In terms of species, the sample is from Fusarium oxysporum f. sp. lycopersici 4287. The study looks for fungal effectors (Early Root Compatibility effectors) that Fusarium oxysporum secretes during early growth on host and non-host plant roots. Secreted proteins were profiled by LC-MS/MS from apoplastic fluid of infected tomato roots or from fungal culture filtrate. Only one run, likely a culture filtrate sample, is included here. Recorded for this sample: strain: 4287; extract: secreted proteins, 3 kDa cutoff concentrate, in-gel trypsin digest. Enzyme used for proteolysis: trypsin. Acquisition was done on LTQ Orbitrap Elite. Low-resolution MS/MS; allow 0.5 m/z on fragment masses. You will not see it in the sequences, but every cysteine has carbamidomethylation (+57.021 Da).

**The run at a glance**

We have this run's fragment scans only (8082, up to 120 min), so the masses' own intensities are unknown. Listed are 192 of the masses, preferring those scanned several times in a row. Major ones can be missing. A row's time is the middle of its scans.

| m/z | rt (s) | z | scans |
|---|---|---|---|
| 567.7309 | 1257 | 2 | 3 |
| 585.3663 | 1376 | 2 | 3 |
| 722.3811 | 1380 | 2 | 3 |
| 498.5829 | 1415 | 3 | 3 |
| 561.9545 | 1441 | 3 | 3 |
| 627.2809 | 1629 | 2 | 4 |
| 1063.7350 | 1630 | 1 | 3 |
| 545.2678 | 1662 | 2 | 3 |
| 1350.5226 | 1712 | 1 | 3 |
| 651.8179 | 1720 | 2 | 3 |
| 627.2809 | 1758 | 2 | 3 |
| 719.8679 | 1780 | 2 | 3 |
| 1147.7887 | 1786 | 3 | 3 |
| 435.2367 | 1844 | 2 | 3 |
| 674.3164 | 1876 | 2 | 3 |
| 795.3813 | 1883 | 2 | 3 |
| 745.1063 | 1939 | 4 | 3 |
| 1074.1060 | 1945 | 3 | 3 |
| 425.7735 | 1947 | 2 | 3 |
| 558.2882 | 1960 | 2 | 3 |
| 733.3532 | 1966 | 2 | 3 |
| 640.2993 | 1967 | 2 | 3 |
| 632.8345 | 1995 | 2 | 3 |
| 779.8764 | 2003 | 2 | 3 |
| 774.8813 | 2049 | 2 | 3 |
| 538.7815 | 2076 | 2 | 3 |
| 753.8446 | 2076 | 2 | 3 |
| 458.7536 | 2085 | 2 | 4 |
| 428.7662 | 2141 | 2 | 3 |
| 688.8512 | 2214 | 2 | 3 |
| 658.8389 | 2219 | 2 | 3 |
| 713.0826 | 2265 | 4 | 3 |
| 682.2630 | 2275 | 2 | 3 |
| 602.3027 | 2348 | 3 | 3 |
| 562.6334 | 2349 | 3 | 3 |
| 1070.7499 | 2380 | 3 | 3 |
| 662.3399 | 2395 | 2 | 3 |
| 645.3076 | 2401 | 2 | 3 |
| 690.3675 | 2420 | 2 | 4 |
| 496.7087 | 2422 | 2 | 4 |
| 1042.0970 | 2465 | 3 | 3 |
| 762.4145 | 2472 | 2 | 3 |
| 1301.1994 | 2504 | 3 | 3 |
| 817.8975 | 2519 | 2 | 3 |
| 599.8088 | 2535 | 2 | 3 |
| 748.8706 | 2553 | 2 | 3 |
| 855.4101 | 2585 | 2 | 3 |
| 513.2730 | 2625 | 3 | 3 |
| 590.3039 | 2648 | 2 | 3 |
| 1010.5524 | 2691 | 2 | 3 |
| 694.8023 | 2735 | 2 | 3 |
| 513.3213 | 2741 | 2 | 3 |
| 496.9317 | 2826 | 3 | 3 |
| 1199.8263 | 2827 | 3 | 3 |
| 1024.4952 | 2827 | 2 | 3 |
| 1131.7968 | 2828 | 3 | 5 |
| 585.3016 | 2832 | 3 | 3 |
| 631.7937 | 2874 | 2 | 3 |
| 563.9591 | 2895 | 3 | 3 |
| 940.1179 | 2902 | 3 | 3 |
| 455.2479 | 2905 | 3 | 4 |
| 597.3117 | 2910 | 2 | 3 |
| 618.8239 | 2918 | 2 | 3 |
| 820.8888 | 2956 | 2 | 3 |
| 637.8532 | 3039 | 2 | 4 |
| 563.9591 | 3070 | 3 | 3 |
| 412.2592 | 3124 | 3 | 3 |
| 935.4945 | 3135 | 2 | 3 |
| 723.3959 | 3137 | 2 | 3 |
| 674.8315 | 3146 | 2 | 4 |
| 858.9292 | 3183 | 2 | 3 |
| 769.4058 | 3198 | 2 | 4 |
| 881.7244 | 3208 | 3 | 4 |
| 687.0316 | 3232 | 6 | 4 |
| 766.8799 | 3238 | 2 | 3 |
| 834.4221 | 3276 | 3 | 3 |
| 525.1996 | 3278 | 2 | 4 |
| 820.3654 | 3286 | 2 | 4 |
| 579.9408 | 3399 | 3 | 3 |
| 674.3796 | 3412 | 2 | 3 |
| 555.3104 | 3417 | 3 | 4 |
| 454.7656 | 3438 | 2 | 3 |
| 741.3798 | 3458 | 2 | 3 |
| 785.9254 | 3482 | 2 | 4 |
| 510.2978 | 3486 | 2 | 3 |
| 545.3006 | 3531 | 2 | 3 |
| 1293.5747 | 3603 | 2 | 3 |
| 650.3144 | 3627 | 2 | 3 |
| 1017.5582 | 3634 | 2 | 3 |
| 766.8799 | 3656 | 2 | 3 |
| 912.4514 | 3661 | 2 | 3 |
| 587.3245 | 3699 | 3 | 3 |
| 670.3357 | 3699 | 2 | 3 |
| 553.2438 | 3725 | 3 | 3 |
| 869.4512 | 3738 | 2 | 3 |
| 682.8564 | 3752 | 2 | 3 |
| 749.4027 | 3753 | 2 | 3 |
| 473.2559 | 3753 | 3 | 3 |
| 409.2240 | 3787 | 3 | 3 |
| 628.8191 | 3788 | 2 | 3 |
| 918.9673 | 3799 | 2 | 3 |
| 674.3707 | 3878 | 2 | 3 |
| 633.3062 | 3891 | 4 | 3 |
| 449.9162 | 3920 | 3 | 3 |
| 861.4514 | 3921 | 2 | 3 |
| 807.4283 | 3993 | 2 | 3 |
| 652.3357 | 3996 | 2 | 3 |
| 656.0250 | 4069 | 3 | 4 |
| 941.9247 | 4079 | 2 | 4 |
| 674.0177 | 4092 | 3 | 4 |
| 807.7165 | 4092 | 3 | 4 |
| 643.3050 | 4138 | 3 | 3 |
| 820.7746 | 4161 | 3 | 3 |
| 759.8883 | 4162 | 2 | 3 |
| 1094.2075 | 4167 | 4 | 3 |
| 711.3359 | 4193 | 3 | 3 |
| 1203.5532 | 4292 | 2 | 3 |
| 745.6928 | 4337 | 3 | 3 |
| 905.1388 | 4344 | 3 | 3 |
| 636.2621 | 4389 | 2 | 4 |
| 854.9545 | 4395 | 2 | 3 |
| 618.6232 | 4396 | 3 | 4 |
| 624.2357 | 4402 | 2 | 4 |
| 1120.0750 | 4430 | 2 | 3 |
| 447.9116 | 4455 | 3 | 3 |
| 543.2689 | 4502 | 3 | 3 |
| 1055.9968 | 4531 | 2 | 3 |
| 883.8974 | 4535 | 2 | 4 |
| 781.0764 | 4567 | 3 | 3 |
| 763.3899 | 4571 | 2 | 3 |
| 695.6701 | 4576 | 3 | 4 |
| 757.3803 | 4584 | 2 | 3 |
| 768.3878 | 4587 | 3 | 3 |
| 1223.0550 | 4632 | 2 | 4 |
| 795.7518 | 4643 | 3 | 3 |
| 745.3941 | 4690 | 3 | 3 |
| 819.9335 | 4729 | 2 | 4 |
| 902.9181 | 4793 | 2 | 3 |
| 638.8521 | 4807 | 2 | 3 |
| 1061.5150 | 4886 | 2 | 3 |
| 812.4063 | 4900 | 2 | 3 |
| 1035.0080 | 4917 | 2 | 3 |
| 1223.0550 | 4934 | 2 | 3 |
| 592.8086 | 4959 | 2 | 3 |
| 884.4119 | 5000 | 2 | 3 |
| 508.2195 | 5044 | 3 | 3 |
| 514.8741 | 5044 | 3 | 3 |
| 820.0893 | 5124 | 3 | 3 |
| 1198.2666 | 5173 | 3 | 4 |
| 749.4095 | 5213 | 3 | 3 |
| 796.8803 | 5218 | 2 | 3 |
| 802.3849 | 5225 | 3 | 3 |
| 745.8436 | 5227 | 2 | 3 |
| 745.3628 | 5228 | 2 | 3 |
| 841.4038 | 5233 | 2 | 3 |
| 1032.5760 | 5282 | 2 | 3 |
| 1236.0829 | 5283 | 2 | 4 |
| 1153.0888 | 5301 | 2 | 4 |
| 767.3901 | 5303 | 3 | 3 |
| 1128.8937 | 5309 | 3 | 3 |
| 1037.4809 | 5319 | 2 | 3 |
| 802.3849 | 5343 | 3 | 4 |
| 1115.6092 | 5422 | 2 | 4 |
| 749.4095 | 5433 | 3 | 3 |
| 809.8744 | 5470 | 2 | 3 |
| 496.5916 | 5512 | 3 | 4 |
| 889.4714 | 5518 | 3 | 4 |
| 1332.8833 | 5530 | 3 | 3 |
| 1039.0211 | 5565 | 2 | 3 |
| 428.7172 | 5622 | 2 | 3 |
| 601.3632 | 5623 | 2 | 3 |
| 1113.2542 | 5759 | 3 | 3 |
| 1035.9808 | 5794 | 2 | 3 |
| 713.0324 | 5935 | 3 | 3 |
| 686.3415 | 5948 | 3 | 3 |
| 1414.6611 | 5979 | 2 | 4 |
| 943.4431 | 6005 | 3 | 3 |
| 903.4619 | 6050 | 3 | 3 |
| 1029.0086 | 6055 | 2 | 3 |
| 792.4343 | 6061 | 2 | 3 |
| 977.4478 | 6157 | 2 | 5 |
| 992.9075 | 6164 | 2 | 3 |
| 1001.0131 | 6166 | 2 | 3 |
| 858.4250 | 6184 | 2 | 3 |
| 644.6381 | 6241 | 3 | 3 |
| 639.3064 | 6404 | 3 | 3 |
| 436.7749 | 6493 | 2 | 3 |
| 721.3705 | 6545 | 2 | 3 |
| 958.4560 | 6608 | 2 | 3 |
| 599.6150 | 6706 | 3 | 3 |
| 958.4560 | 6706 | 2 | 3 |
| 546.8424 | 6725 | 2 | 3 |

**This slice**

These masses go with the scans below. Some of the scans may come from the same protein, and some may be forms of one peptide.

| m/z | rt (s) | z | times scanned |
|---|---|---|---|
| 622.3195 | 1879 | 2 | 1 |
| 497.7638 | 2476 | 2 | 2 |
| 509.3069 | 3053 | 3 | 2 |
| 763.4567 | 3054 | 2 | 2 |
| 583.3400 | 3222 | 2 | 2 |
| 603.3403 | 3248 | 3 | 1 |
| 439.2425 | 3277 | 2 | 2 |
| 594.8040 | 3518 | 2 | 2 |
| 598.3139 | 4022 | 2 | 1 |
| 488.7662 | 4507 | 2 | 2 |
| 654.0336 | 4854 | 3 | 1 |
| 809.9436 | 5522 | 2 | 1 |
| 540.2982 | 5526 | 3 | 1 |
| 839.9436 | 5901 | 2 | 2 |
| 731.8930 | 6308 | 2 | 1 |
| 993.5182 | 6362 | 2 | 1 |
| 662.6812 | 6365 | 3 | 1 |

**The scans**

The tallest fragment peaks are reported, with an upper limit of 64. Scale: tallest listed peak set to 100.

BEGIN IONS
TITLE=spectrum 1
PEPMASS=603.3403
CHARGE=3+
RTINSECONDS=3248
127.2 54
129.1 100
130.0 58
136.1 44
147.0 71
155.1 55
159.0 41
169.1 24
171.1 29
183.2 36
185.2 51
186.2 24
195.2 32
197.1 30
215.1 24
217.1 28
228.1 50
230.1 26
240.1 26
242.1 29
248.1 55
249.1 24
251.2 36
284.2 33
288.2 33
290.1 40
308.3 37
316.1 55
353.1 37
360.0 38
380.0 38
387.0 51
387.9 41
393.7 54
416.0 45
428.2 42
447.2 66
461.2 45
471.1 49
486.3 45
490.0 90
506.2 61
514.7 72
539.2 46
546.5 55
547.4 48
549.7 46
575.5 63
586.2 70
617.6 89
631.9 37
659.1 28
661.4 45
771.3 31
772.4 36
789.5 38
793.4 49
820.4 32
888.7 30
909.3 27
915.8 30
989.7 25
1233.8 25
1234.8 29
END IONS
Marked peaks: y1 (147.0); y2 (248.1); y4(2+) (217.1); y5 (546.5); y6 (661.4); y7 (789.5); y8 (888.7); y9 (989.7); y11 (1233.8); y11(2+) (617.6); y14(2+) (771.3); b2 (155.1); b6 (575.5); b6(2+) (288.2); b9(2+) (461.2); b12(2+) (631.9); y1-H2O (129.1); y2-H2O (230.1); a2 (127.2); a3 (240.1)
Likeliest peptide: GPLHGIPFTVKDNIATK (99%)

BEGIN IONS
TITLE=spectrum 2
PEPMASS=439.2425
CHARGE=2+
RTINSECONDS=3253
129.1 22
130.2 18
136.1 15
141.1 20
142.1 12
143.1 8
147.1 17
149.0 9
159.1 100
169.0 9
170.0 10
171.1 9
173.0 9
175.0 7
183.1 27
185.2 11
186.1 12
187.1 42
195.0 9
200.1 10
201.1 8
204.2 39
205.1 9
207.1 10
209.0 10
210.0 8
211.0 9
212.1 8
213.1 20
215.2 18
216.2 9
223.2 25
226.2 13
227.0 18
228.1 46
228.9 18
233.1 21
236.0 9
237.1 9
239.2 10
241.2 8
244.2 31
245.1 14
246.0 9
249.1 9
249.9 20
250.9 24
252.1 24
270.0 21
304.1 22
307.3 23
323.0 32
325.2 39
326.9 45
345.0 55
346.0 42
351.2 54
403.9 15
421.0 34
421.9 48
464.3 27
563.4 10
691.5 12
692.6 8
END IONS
Marked peaks: y1 (147.1); y2 (204.2); y3 (351.2); y4 (464.3); y5 (563.4); y7 (691.5); b2 (187.1); b3 (244.2); y1-H2O (129.1); y2-H2O (186.1); b2-H2O (169.0); a2 (159.1)
Likeliest peptide: DAGAVLFGK (99%)

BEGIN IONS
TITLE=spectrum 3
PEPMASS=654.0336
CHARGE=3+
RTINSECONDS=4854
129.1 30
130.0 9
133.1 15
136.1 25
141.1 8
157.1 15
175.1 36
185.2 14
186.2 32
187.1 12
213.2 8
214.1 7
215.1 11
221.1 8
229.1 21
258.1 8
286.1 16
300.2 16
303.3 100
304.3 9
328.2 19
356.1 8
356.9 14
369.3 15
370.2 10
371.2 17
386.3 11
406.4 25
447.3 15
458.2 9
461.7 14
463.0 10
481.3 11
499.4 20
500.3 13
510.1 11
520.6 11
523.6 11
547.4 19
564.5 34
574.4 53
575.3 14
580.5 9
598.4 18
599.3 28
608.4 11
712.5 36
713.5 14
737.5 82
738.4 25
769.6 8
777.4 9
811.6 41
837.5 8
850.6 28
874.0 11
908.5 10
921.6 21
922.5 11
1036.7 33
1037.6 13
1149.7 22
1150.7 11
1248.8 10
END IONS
Marked peaks: y1 (175.1); y2 (303.3); y5 (574.4); y6 (737.5); y6(2+) (369.3); y7 (850.6); y8 (921.6); y9 (1036.7); y10 (1149.7); y11 (1248.8); y16(2+) (874.0); b6 (599.3); b6(2+) (300.2); b7 (712.5); b7(2+) (356.9); b8 (811.6); b8(2+) (406.4); b9(2+) (463.0); b10(2+) (520.6); y4-H2O (499.4); a2 (186.2); Y immonium (136.1); b7 13C (713.5); y6 13C (738.4); y8 13C (922.5); y9 13C (1037.6); y10 13C (1150.7)
Likeliest peptide: NVKDAALVLDAIYGVDKR (99%)

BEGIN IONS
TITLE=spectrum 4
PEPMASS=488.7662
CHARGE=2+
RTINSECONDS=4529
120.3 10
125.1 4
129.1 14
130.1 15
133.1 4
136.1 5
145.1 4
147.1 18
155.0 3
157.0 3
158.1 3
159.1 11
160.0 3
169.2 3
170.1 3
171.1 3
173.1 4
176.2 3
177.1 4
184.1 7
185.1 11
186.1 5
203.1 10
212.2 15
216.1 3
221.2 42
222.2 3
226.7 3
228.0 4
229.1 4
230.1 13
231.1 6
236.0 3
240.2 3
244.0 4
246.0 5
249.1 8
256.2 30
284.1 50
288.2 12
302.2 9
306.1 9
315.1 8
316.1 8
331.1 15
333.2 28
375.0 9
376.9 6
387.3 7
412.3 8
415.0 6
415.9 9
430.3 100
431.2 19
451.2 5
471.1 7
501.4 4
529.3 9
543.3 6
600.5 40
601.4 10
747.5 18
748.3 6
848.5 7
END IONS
Marked peaks: y1 (147.1); y2 (333.2); y3 (430.3); y4 (543.3); y5 (600.5); y6 (747.5); y7 (848.5); b2 (129.1); b3 (230.1); y1-NH3 (130.1); y2-H2O (315.1); y2-NH3 (316.1); y3-H2O (412.3); b3-H2O (212.2); b6-H2O (529.3); F immonium (120.3); W immonium (159.1); y3 13C (431.2); y5 13C (601.4); y6 13C (748.3)
Likeliest peptide: GATFGLPWK (99%)

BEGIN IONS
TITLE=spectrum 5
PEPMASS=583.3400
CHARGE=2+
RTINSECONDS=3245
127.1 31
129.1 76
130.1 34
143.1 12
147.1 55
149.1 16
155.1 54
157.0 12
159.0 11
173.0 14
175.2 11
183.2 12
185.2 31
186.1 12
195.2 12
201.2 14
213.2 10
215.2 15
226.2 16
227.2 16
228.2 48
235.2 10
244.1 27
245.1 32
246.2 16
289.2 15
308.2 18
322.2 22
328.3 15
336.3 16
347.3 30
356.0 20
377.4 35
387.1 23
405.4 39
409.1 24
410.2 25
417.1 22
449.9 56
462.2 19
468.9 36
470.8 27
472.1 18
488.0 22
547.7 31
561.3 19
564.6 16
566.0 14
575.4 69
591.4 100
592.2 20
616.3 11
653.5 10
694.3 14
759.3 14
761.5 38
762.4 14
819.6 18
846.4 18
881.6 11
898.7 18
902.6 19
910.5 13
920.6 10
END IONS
Relative to scan 1, the neutral mass is about 642.33 Da lighter. Shared peaks include scan 1's b2, b6 and y1. Moved by the same mass, divided by the ion's charge: scan 1's y8 to 246.2 (y2 here), y9 to 347.3 (y3 here), y11 to 591.4 (y5 here), y14(2+) to 449.9 (y8(2+) here).
Marked peaks: y1 (147.1); y2 (246.2); y3 (347.3); y5 (591.4); y7 (761.5); y8 (898.7); y8(2+) (449.9); b2 (155.1); b4 (405.4); b5 (462.2); b6 (575.4); b8 (819.6); b9 (920.6); y1-H2O (129.1); y2-H2O (228.2); y8-NH3 (881.6); b9-H2O (902.6); a2 (127.1); y5 13C (592.2); y7 13C (762.4)
Likeliest peptide: GPLHGIPFTVK (99%)

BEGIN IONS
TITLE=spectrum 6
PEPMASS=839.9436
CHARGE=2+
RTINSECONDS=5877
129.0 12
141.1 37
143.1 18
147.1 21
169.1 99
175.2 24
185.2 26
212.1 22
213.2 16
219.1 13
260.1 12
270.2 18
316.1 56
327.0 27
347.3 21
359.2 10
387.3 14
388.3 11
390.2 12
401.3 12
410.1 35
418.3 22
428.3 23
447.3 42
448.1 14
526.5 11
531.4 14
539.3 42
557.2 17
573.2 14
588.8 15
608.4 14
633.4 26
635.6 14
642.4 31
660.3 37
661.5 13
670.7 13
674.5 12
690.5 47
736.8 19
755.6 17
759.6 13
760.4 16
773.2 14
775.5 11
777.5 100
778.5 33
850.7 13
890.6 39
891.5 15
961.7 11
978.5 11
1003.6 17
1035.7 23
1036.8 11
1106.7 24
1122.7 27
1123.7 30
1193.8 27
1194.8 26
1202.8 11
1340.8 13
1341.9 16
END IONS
Marked peaks: y1 (147.1); y2 (260.1); y3 (347.3); y4 (418.3); y5 (531.4); y8 (850.7); y9 (978.5); y10 (1035.7); y11 (1122.7); y12 (1193.8); y13 (1340.8); b6 (557.2); y4-NH3 (401.3); y9-NH3 (961.7); b6-H2O (539.3); a2 (143.1); y10 13C (1036.8)
Likeliest peptide: GIPAFASGQDGFLASLK (99%)

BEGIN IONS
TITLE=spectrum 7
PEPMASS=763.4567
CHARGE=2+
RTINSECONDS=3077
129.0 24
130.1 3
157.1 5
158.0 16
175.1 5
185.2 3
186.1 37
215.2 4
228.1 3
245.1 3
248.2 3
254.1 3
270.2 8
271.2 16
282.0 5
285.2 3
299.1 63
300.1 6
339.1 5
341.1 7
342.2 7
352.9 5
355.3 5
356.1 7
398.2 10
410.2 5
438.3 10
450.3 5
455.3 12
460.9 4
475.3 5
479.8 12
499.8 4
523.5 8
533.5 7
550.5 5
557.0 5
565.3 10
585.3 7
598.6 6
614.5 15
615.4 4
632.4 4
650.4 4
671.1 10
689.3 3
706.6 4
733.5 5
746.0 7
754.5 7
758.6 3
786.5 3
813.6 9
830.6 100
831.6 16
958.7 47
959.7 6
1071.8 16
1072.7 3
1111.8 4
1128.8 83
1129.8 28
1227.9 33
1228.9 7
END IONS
Marked peaks: y1 (175.1); y5 (533.5); y6 (632.4); y7 (733.5); y8 (830.6); y9 (958.7); y9(2+) (479.8); y10 (1071.8); y11 (1128.8); y11(2+) (565.3); y12 (1227.9); y13(2+) (671.1); y14(2+) (706.6); b2 (186.1); b3 (299.1); b4 (398.2); b5 (455.3); y8-NH3 (813.6); y11-NH3 (1111.8); b5-NH3 (438.3); b6-H2O (550.5); a3 (271.2); a2 or y1-NH3 (158.0); y6-H2O or y12(2+) (614.5); y8 13C (831.6); y9 13C (959.7); y10 13C (1072.7); y11 13C (1129.8); y12 13C (1228.9)
Likeliest peptide: NALVGIKPTVGLTSR (99%)

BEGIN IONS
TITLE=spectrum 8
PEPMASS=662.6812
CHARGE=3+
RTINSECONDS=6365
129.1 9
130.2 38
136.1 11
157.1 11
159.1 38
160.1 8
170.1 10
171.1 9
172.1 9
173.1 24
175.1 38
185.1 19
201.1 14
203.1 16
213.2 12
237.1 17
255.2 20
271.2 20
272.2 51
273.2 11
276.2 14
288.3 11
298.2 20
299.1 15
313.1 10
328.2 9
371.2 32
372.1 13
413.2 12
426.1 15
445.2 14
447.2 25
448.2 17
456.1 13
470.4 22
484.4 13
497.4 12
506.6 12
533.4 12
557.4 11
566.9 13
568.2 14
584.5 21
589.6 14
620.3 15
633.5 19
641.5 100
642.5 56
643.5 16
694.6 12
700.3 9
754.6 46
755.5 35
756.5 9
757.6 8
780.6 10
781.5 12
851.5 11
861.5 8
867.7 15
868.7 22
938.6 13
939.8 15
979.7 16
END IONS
Marked peaks: y2 (272.2); y3 (371.2); y4 (470.4); y5 (584.5); y6 (641.5); y7 (754.6); y8 (867.7); y9 (938.6); b2 (203.1); b4 (445.2); b2-H2O (185.1); b3-H2O (298.2); a3 (288.3); y1 or a2 (175.1); W immonium (159.1)
Likeliest peptide: DSLETTAGSWALLGNVVPR (99%)

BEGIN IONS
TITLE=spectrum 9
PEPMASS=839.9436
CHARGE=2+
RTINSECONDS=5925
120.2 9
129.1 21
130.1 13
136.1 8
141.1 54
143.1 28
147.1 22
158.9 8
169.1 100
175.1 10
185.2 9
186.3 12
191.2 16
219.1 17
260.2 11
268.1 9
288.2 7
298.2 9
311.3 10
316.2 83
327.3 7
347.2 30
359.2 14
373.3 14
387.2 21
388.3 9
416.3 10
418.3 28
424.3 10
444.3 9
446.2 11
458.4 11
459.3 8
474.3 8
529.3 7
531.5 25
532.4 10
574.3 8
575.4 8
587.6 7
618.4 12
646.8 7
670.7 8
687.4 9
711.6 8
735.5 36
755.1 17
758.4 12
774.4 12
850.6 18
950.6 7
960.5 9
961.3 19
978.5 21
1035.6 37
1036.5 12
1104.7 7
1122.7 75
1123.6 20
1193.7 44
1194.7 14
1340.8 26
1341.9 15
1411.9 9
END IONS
The same precursor as scan 6. Shared peaks include that scan's y4, y5, y8, y9, y10, y11, y12 and y13.
Marked peaks: y1 (147.1); y2 (260.2); y3 (347.2); y4 (418.3); y5 (531.5); y7 (735.5); y8 (850.6); y9 (978.5); y10 (1035.6); y11 (1122.7); y12 (1193.7); y13 (1340.8); y14 (1411.9); y15(2+) (755.1); b3 (268.1); y1-H2O (129.1); y11-H2O (1104.7); a2 (143.1); a4 (311.3); a5 (458.4); a6 (529.3); F immonium (120.2); y5 13C (532.4); y10 13C (1036.5); y11 13C (1123.6); y12 13C (1194.7); y13 13C (1341.9)
Likeliest peptide: GIPAFASGQDGFLASLK (99%)

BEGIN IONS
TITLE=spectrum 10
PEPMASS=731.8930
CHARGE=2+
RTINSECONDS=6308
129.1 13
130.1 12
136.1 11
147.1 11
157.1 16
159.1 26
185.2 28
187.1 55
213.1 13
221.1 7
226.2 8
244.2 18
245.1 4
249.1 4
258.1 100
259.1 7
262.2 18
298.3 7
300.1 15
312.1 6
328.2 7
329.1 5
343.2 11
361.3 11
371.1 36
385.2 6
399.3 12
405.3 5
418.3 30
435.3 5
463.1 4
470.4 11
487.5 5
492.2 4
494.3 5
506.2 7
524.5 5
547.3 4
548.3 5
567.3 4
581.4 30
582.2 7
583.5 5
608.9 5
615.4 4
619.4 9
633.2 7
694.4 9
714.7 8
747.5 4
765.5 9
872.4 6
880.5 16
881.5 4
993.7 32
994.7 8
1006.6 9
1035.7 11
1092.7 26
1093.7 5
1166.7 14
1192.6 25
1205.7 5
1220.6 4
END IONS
Marked peaks: y1 (147.1); y2 (262.2); y3 (361.3); y4 (418.3); y5 (581.4); y6 (694.4); y7 (765.5); y8 (880.5); y9 (993.7); y10 (1092.7); y11 (1205.7); b2 (187.1); b3 (258.1); b4 (371.1); b5 (470.4); y1-H2O (129.1); y2-H2O (244.2); y7-H2O (747.5); a2 (159.1); a4 or y3-H2O (343.2); Y immonium (136.1); y5 13C (582.2); y8 13C (881.5); y9 13C (994.7); y10 13C (1093.7)
Likeliest peptide: DAALVLDAIYGVDK (99%)

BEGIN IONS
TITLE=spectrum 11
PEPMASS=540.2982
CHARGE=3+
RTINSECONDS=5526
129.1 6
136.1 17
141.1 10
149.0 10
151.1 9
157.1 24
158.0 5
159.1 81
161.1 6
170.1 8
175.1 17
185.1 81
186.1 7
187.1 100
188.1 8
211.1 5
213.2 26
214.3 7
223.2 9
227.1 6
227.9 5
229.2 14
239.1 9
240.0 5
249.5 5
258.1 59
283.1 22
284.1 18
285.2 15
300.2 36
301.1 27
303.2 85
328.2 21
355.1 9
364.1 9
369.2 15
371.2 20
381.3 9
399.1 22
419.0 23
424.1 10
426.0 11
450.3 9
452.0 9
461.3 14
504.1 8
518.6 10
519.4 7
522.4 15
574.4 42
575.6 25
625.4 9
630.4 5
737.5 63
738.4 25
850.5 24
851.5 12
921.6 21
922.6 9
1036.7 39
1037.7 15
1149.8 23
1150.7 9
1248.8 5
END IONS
Relative to scan 10, the neutral mass is about 156.10 Da heavier. Recurring here: that scan's b2, b3 and b4. Moved by the same mass: that scan's y1 to 303.2 (y2 here), y4 to 574.4 (y5 here), y5 to 737.5 (y6 here), y6 to 850.5 (y7 here), y7 to 921.6 (y8 here).
Marked peaks: y1 (175.1); y2 (303.2); y5 (574.4); y6 (737.5); y6(2+) (369.2); y7 (850.5); y7(2+) (426.0); y8 (921.6); y8(2+) (461.3); y9 (1036.7); y10 (1149.8); y11 (1248.8); b2 (187.1); b3 (258.1); b4 (371.2); y1-H2O (157.1); b2-NH3 (170.1); a2 (159.1); Y immonium (136.1); y6 13C (738.4); y7 13C (851.5); y8 13C (922.6); y9 13C (1037.7); y10 13C (1150.7)
Likeliest peptide: DAALVLDAIYGVDKR (99%)

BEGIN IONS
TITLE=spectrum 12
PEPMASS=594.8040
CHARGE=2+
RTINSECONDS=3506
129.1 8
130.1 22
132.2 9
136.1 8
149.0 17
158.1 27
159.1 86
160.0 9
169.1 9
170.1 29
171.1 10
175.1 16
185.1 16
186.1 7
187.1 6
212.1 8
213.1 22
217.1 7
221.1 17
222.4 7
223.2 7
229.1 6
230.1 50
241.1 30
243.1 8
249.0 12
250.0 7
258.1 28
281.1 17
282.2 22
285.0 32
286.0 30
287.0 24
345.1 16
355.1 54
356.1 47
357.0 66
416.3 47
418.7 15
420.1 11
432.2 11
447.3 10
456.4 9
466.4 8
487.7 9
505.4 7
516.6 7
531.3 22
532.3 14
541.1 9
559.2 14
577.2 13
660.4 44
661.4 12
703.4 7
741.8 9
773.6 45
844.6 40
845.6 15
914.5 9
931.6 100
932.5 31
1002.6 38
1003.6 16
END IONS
Marked peaks: y1 (175.1); y4 (531.3); y5 (660.4); y6 (773.6); y7 (844.6); y8 (931.6); y8(2+) (466.4); y9 (1002.6); b2 (258.1); b3 (345.1); y8-NH3 (914.5); a2 (230.1); b4 or y3 (416.3); y5 13C (661.4); y7 13C (845.6); y8 13C (932.5); y9 13C (1003.6)
Likeliest peptide: WASAIEDLQR (99%)

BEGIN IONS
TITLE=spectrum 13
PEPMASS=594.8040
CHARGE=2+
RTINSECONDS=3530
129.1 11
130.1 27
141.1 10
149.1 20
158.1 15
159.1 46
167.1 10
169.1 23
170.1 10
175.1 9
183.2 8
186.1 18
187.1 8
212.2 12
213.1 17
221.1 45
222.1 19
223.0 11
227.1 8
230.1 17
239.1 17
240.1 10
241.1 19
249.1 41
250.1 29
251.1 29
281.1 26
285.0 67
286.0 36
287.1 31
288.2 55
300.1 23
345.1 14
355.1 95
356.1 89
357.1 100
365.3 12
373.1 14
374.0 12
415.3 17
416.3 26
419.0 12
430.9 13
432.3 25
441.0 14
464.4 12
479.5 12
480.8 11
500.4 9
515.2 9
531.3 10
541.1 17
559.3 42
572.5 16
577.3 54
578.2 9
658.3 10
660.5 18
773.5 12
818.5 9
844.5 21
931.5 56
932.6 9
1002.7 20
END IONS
Same precursor as scan 12 and at about the same time. Recurring here: that scan's b3, y1, y4, y5, y6, y7, y8 and y9.
Marked peaks: y1 (175.1); y4 (531.3); y5 (660.5); y6 (773.5); y7 (844.5); y8 (931.5); y9 (1002.7); b3 (345.1); b6 (658.3); a2 (230.1); b4 or y3 (416.3); y8 13C (932.6)
Likeliest peptide: WASAIEDLQR (99%)

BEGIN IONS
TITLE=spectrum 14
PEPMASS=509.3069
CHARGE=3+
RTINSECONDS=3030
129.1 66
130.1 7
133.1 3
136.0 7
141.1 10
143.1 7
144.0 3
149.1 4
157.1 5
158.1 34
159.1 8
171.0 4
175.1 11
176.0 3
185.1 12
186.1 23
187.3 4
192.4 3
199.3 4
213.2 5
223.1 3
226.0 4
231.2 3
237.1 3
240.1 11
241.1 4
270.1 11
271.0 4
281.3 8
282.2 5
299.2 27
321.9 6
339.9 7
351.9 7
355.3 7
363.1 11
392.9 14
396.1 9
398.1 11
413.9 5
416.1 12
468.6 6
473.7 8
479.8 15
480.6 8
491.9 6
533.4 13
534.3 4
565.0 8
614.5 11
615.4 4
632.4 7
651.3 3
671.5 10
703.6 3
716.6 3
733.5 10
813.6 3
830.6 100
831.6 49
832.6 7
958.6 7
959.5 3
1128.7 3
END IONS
Same neutral mass as scan 7, in a different charge state. Recurring here: scan 7's y5, y6, y7, y8, y9, y9(2+), y11 and y11(2+).
Marked peaks: y1 (175.1); y3 (363.1); y5 (533.4); y6 (632.4); y7 (733.5); y8 (830.6); y8(2+) (416.1); y9 (958.6); y9(2+) (479.8); y11 (1128.7); y11(2+) (565.0); y12(2+) (614.5); b2 (186.1); b3 (299.2); b4 (398.1); y1-H2O (157.1); b3-H2O (281.3); a2 (158.1); y5 13C (534.3); y8 13C (831.6); y9 13C (959.5)
Likeliest peptide: NALVGIKPTVGLTSR (99%)

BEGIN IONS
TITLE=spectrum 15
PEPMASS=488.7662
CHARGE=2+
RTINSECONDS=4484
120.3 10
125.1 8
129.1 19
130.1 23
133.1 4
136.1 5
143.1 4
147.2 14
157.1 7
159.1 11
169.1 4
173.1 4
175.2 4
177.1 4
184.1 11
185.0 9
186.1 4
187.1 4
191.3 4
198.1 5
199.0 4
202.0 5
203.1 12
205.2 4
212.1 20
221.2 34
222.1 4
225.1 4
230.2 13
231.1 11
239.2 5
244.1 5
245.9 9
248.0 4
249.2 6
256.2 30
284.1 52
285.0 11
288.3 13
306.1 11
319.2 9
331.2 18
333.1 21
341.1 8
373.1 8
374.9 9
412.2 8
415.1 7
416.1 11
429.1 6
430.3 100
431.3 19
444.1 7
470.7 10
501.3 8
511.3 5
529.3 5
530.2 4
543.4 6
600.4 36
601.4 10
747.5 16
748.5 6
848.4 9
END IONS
The same precursor as scan 4. Recurring here: that scan's b3, y1, y2, y3, y4, y5, y6 and y7.
Marked peaks: y1 (147.2); y2 (333.1); y3 (430.3); y4 (543.4); y5 (600.4); y6 (747.5); y7 (848.4); b2 (129.1); b3 (230.2); y1-NH3 (130.1); y3-H2O (412.2); b3-H2O (212.1); b6-H2O (529.3); F immonium (120.3); W immonium (159.1); y3 13C (431.3); y5 13C (601.4); y6 13C (748.5)
Likeliest peptide: GATFGLPWK (99%)

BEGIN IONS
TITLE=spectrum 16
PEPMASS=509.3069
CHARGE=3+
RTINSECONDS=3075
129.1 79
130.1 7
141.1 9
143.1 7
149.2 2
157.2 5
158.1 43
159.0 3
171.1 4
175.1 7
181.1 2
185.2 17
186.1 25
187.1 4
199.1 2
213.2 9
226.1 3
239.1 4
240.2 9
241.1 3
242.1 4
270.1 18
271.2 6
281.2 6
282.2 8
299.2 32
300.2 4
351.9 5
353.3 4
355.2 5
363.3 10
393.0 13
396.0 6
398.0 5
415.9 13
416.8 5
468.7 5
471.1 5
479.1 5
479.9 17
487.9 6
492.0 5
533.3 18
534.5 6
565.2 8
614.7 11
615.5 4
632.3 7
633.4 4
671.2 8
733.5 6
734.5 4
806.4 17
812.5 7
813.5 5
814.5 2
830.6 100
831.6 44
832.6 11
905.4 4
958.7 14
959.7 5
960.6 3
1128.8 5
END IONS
The same precursor as scan 14. Shared peaks include that scan's y7, y8, y8(2+), y9, y9(2+), y11, y11(2+) and y12(2+).
Marked peaks: y1 (175.1); y3 (363.3); y5 (533.3); y6 (632.3); y7 (733.5); y8 (830.6); y8(2+) (415.9); y9 (958.7); y9(2+) (479.9); y11 (1128.8); y11(2+) (565.2); y12(2+) (614.7); b2 (186.1); b3 (299.2); y1-H2O (157.2); y8-H2O (812.5); b3-H2O (281.2); b3-NH3 (282.2); a2 (158.1); y5 13C (534.5); y8 13C (831.6); y9 13C (959.7)
Likeliest peptide: NALVGIKPTVGLTSR (99%)

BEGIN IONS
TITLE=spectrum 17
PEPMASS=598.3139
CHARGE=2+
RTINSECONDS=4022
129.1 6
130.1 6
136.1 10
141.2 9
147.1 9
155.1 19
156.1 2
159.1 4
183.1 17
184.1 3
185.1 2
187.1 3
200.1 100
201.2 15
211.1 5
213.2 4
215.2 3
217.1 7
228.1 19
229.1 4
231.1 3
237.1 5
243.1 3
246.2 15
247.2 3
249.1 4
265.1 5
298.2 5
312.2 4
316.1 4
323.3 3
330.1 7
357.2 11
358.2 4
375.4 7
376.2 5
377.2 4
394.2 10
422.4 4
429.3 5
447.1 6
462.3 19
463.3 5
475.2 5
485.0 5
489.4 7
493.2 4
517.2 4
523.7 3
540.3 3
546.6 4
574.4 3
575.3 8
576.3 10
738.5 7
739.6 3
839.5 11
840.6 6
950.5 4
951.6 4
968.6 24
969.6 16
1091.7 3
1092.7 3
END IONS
Marked peaks: y1 (147.1); y2 (246.2); y3 (375.4); y4 (462.3); y5 (575.3); y6 (738.5); y7 (839.5); y8 (968.6); b2 (228.1); b3 (357.2); y1-H2O (129.1); b2-NH3 (211.1); a2 (200.1); Y immonium (136.1); y4 13C (463.3); y6 13C (739.6); y7 13C (840.6); y8 13C (969.6)
Likeliest peptide: NIETYLSEVK (99%)

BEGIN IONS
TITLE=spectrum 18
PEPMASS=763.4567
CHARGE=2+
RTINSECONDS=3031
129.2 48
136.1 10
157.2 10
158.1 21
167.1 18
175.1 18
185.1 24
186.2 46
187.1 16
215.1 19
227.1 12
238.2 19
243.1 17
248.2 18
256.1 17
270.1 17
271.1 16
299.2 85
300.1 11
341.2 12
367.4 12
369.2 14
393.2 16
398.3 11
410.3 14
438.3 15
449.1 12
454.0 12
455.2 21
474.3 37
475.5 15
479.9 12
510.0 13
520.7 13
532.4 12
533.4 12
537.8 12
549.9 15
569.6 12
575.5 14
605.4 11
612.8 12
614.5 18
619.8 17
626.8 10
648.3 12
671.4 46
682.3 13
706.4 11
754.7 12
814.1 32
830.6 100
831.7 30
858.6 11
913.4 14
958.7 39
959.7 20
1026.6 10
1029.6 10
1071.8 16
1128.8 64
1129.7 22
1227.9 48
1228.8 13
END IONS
Same precursor as scan 7. The peaks in common include scan 7's y1, y8, y9, y9(2+), y10, y11, y12 and y13(2+).
Marked peaks: y1 (175.1); y7(2+) (367.4); y8 (830.6); y9 (958.7); y9(2+) (479.9); y10 (1071.8); y11 (1128.8); y12 (1227.9); y13(2+) (671.4); b2 (186.2); b3 (299.2); b4 (398.3); b5 (455.2); y1-H2O (157.2); b5-NH3 (438.3); a2 or y1-NH3 (158.1); y6-H2O or y12(2+) (614.5); p-H2O(2+) (754.7); y8 13C (831.7); y9 13C (959.7); y11 13C (1129.7); y12 13C (1228.8)
Likeliest peptide: NALVGIKPTVGLTSR (99%)

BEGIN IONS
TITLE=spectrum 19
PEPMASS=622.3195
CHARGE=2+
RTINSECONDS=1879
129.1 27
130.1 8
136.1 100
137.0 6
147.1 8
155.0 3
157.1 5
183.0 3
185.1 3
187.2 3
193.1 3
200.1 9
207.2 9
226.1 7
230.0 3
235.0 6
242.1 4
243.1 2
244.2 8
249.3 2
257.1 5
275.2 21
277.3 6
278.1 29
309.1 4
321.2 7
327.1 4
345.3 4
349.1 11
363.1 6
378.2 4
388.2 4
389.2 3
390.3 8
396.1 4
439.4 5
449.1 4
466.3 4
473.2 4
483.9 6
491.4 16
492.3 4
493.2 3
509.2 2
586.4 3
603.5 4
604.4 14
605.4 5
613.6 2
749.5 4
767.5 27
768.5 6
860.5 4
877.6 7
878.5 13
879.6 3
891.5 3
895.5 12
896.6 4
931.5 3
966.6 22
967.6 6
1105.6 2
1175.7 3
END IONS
Marked peaks: y1 (147.1); y2 (275.2); y3 (390.3); y4 (491.4); y5 (604.4); y6 (767.5); y7 (895.5); y8 (966.6); y8(2+) (483.9); b3 (278.1); b4 (349.1); y1-H2O (129.1); y4-H2O (473.2); y5-H2O (586.4); y6-H2O (749.5); y7-NH3 (878.5); a4 (321.2); Y immonium (136.1); y4 13C (492.3); y5 13C (605.4); y6 13C (768.5); y7-NH3 13C (879.6); y7 13C (896.6); y8 13C (967.6)
Likeliest peptide: GGYAQYLTDKK (99%)

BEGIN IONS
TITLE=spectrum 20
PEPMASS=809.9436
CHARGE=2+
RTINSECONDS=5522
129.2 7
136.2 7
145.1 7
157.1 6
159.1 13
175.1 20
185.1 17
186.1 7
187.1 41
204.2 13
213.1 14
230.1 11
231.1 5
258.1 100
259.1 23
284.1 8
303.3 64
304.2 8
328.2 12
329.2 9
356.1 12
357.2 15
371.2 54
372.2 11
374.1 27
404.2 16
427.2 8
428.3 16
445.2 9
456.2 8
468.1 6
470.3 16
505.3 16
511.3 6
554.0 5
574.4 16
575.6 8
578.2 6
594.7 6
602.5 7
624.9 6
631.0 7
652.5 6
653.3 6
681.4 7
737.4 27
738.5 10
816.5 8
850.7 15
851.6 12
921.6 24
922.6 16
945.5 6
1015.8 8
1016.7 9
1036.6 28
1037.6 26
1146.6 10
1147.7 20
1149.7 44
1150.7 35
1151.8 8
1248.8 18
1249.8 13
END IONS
The same neutral mass as scan 11, at another charge and at about the same time. Shared peaks include that scan's y2, y5, y6, y7, y8, y9, y10 and y11.
Marked peaks: y1 (175.1); y2 (303.3); y5 (574.4); y6 (737.4); y7 (850.7); y8 (921.6); y9 (1036.6); y10 (1149.7); y11 (1248.8); y11(2+) (624.9); b2 (187.1); b3 (258.1); b4 (371.2); b5 (470.3); y1-H2O (157.1); a2 (159.1); a3 (230.1); Y immonium (136.2); b4 13C (372.2); y6 13C (738.5); y8 13C (922.6); y10 13C (1150.7); y11 13C (1249.8)
Likeliest peptide: DAALVLDAIYGVDKR (99%)

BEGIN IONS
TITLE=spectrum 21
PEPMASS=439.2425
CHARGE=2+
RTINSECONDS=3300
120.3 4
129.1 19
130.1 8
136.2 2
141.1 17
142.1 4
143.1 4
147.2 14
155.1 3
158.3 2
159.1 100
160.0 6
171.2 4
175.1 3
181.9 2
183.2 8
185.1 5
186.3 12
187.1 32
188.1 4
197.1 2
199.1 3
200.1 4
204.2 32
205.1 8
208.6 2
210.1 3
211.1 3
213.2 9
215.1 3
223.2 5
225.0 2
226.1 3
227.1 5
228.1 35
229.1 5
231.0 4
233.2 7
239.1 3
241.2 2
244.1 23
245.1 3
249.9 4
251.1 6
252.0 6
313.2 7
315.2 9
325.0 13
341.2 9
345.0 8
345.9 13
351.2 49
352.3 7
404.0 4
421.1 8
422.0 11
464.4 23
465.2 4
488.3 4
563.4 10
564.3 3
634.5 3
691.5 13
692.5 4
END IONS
The same precursor as scan 2. The peaks in common include that scan's b2, b3, y1, y2, y3, y4, y5 and y7.
Marked peaks: y1 (147.2); y2 (204.2); y3 (351.2); y4 (464.4); y5 (563.4); y6 (634.5); y7 (691.5); b2 (187.1); b3 (244.1); b4 (315.2); y1-H2O (129.1); b3-H2O (226.1); a2 (159.1); y3 13C (352.3); y4 13C (465.2); y5 13C (564.3); y7 13C (692.5)
Likeliest peptide: DAGAVLFGK (99%)

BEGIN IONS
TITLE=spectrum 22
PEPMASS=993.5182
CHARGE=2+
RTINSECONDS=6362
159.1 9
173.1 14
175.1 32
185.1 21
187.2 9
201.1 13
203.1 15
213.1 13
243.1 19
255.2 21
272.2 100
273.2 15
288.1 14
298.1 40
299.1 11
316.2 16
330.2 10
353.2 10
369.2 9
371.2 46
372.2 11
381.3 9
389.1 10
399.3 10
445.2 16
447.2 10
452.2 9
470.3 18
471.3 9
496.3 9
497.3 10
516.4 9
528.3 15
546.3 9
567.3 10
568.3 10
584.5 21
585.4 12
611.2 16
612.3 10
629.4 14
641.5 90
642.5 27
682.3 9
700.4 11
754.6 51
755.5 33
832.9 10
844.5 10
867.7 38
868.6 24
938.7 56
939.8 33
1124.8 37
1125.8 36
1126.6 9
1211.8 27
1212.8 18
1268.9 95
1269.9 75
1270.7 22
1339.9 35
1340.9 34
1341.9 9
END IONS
Same neutral mass as scan 8, at another charge and at about the same time. Shared peaks include that scan's y2, y3, y4, y5, y6, y7, y8 and y9.
Marked peaks: y2 (272.2); y3 (371.2); y4 (470.3); y5 (584.5); y6 (641.5); y7 (754.6); y8 (867.7); y9 (938.7); y10 (1124.8); y11 (1211.8); y12 (1268.9); y13 (1339.9); b2 (203.1); b3 (316.2); b4 (445.2); b5 (546.3); y2-NH3 (255.2); b2-H2O (185.1); b5-H2O (528.3); b6-H2O (629.4); b7-H2O (700.4); b9-H2O (844.5); a2 or y1 (175.1); W immonium (159.1); y3 13C (372.2); y6 13C (642.5); y8 13C (868.6); y9 13C (939.8); y11 13C (1212.8); y12 13C (1269.9); y13 13C (1340.9)
Likeliest peptide: DSLETTAGSWALLGNVVPR (99%)

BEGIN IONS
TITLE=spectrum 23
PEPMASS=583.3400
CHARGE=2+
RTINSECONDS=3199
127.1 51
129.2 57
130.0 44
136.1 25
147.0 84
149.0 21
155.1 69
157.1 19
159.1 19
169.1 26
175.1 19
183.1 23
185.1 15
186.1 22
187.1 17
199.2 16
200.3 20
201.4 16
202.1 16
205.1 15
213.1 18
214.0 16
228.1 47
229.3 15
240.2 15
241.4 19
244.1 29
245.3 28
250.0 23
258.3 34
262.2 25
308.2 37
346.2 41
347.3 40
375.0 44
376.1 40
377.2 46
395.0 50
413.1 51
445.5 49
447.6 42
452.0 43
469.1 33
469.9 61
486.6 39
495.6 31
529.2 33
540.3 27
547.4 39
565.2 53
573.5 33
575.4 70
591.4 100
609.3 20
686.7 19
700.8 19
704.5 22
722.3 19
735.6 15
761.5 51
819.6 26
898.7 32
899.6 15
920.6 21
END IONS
The same precursor as scan 5. The peaks in common include that scan's b2, b6, b8, b9, y1, y5, y7 and y8.
Marked peaks: y1 (147.0); y5 (591.4); y6 (704.5); y7 (761.5); y8 (898.7); b2 (155.1); b6 (575.4); b8 (819.6); b9 (920.6); y1-H2O (129.2); a2 (127.1); a3 (240.2); y8 13C (899.6)
Likeliest peptide: GPLHGIPFTVK (99%)

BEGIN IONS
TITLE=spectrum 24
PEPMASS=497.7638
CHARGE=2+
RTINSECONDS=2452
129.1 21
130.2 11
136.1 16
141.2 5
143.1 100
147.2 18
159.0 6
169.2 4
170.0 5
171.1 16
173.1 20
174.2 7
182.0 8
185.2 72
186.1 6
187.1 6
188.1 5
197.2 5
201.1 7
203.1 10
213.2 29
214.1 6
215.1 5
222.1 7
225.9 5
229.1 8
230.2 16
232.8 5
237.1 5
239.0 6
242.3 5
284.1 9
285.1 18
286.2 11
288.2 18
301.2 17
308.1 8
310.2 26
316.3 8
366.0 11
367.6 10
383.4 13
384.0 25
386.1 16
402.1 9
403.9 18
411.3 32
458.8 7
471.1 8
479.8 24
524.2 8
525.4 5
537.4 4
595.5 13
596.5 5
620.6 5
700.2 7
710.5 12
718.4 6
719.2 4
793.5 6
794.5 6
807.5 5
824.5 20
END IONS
Marked peaks: y1 (147.2); y2 (310.2); y3 (411.3); y5 (595.5); y6 (710.5); y7 (824.5); b2 (171.1); b3 (285.1); y1-H2O (129.1); a2 (143.1); Y immonium (136.1); y5 13C (596.5)
Likeliest peptide: GINDALTYK (99%)

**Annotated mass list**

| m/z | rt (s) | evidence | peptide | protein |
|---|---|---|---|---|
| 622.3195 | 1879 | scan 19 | GGYAQYLTDKK | Amidase domain-containing protein (A0A0J9WR52) |
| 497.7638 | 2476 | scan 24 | GINDALTYK | Amidase domain-containing protein (A0A0J9WR52) |
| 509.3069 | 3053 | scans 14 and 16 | NALVGIKPTVGLTSR | Amidase domain-containing protein (A0A0J9WR52) |
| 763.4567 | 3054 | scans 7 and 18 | NALVGIKPTVGLTSR | Amidase domain-containing protein (A0A0J9WR52) |
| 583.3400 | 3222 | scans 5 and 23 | GPLHGIPFTVK | Amidase domain-containing protein (A0A0J9WR52) |
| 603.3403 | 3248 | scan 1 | GPLHGIPFTVKDNIATK | Amidase domain-containing protein (A0A0J9WR52) |
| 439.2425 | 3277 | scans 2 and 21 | DAGAVLFGK | Amidase domain-containing protein (A0A0J9WR52) |
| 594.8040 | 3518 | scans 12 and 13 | WASAIEDLQR | Amidase domain-containing protein (A0A0J9WR52) |
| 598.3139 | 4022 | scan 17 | NIETYLSEVK | Amidase domain-containing protein (A0A0J9WR52) |
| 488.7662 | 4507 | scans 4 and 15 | GATFGLPWK | Amidase domain-containing protein (A0A0J9WR52) |
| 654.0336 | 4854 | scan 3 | NVKDAALVLDAIYGVDKR | Amidase domain-containing protein (A0A0J9WR52) |
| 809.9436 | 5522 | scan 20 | DAALVLDAIYGVDKR | Amidase domain-containing protein (A0A0J9WR52) |
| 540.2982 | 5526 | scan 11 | DAALVLDAIYGVDKR | Amidase domain-containing protein (A0A0J9WR52) |
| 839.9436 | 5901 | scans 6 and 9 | GIPAFASGQDGFLASLK | Amidase domain-containing protein (A0A0J9WR52) |
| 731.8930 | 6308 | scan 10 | DAALVLDAIYGVDK | Amidase domain-containing protein (A0A0J9WR52) |
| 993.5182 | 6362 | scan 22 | DSLETTAGSWALLGNVVPR | Amidase domain-containing protein (A0A0J9WR52) |
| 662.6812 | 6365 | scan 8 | DSLETTAGSWALLGNVVPR | Amidase domain-containing protein (A0A0J9WR52) |

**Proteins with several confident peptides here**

- Scans 1, 2, 3, 4, 5, 6, 7, 8, 9, 10, 11, 12, 13, 14, 15, 16, 17, 18, 19, 20, 21, 22, 23 and 24: 14 peptides of Amidase domain-containing protein (FOXG_11632, A0A0J9WR52). These scans cover residues 124-159, 169-177, 247-261, 280-297, 311-321, 325-333, 405-414, 445-461, 484-492 and 551-560 of its 585 residues.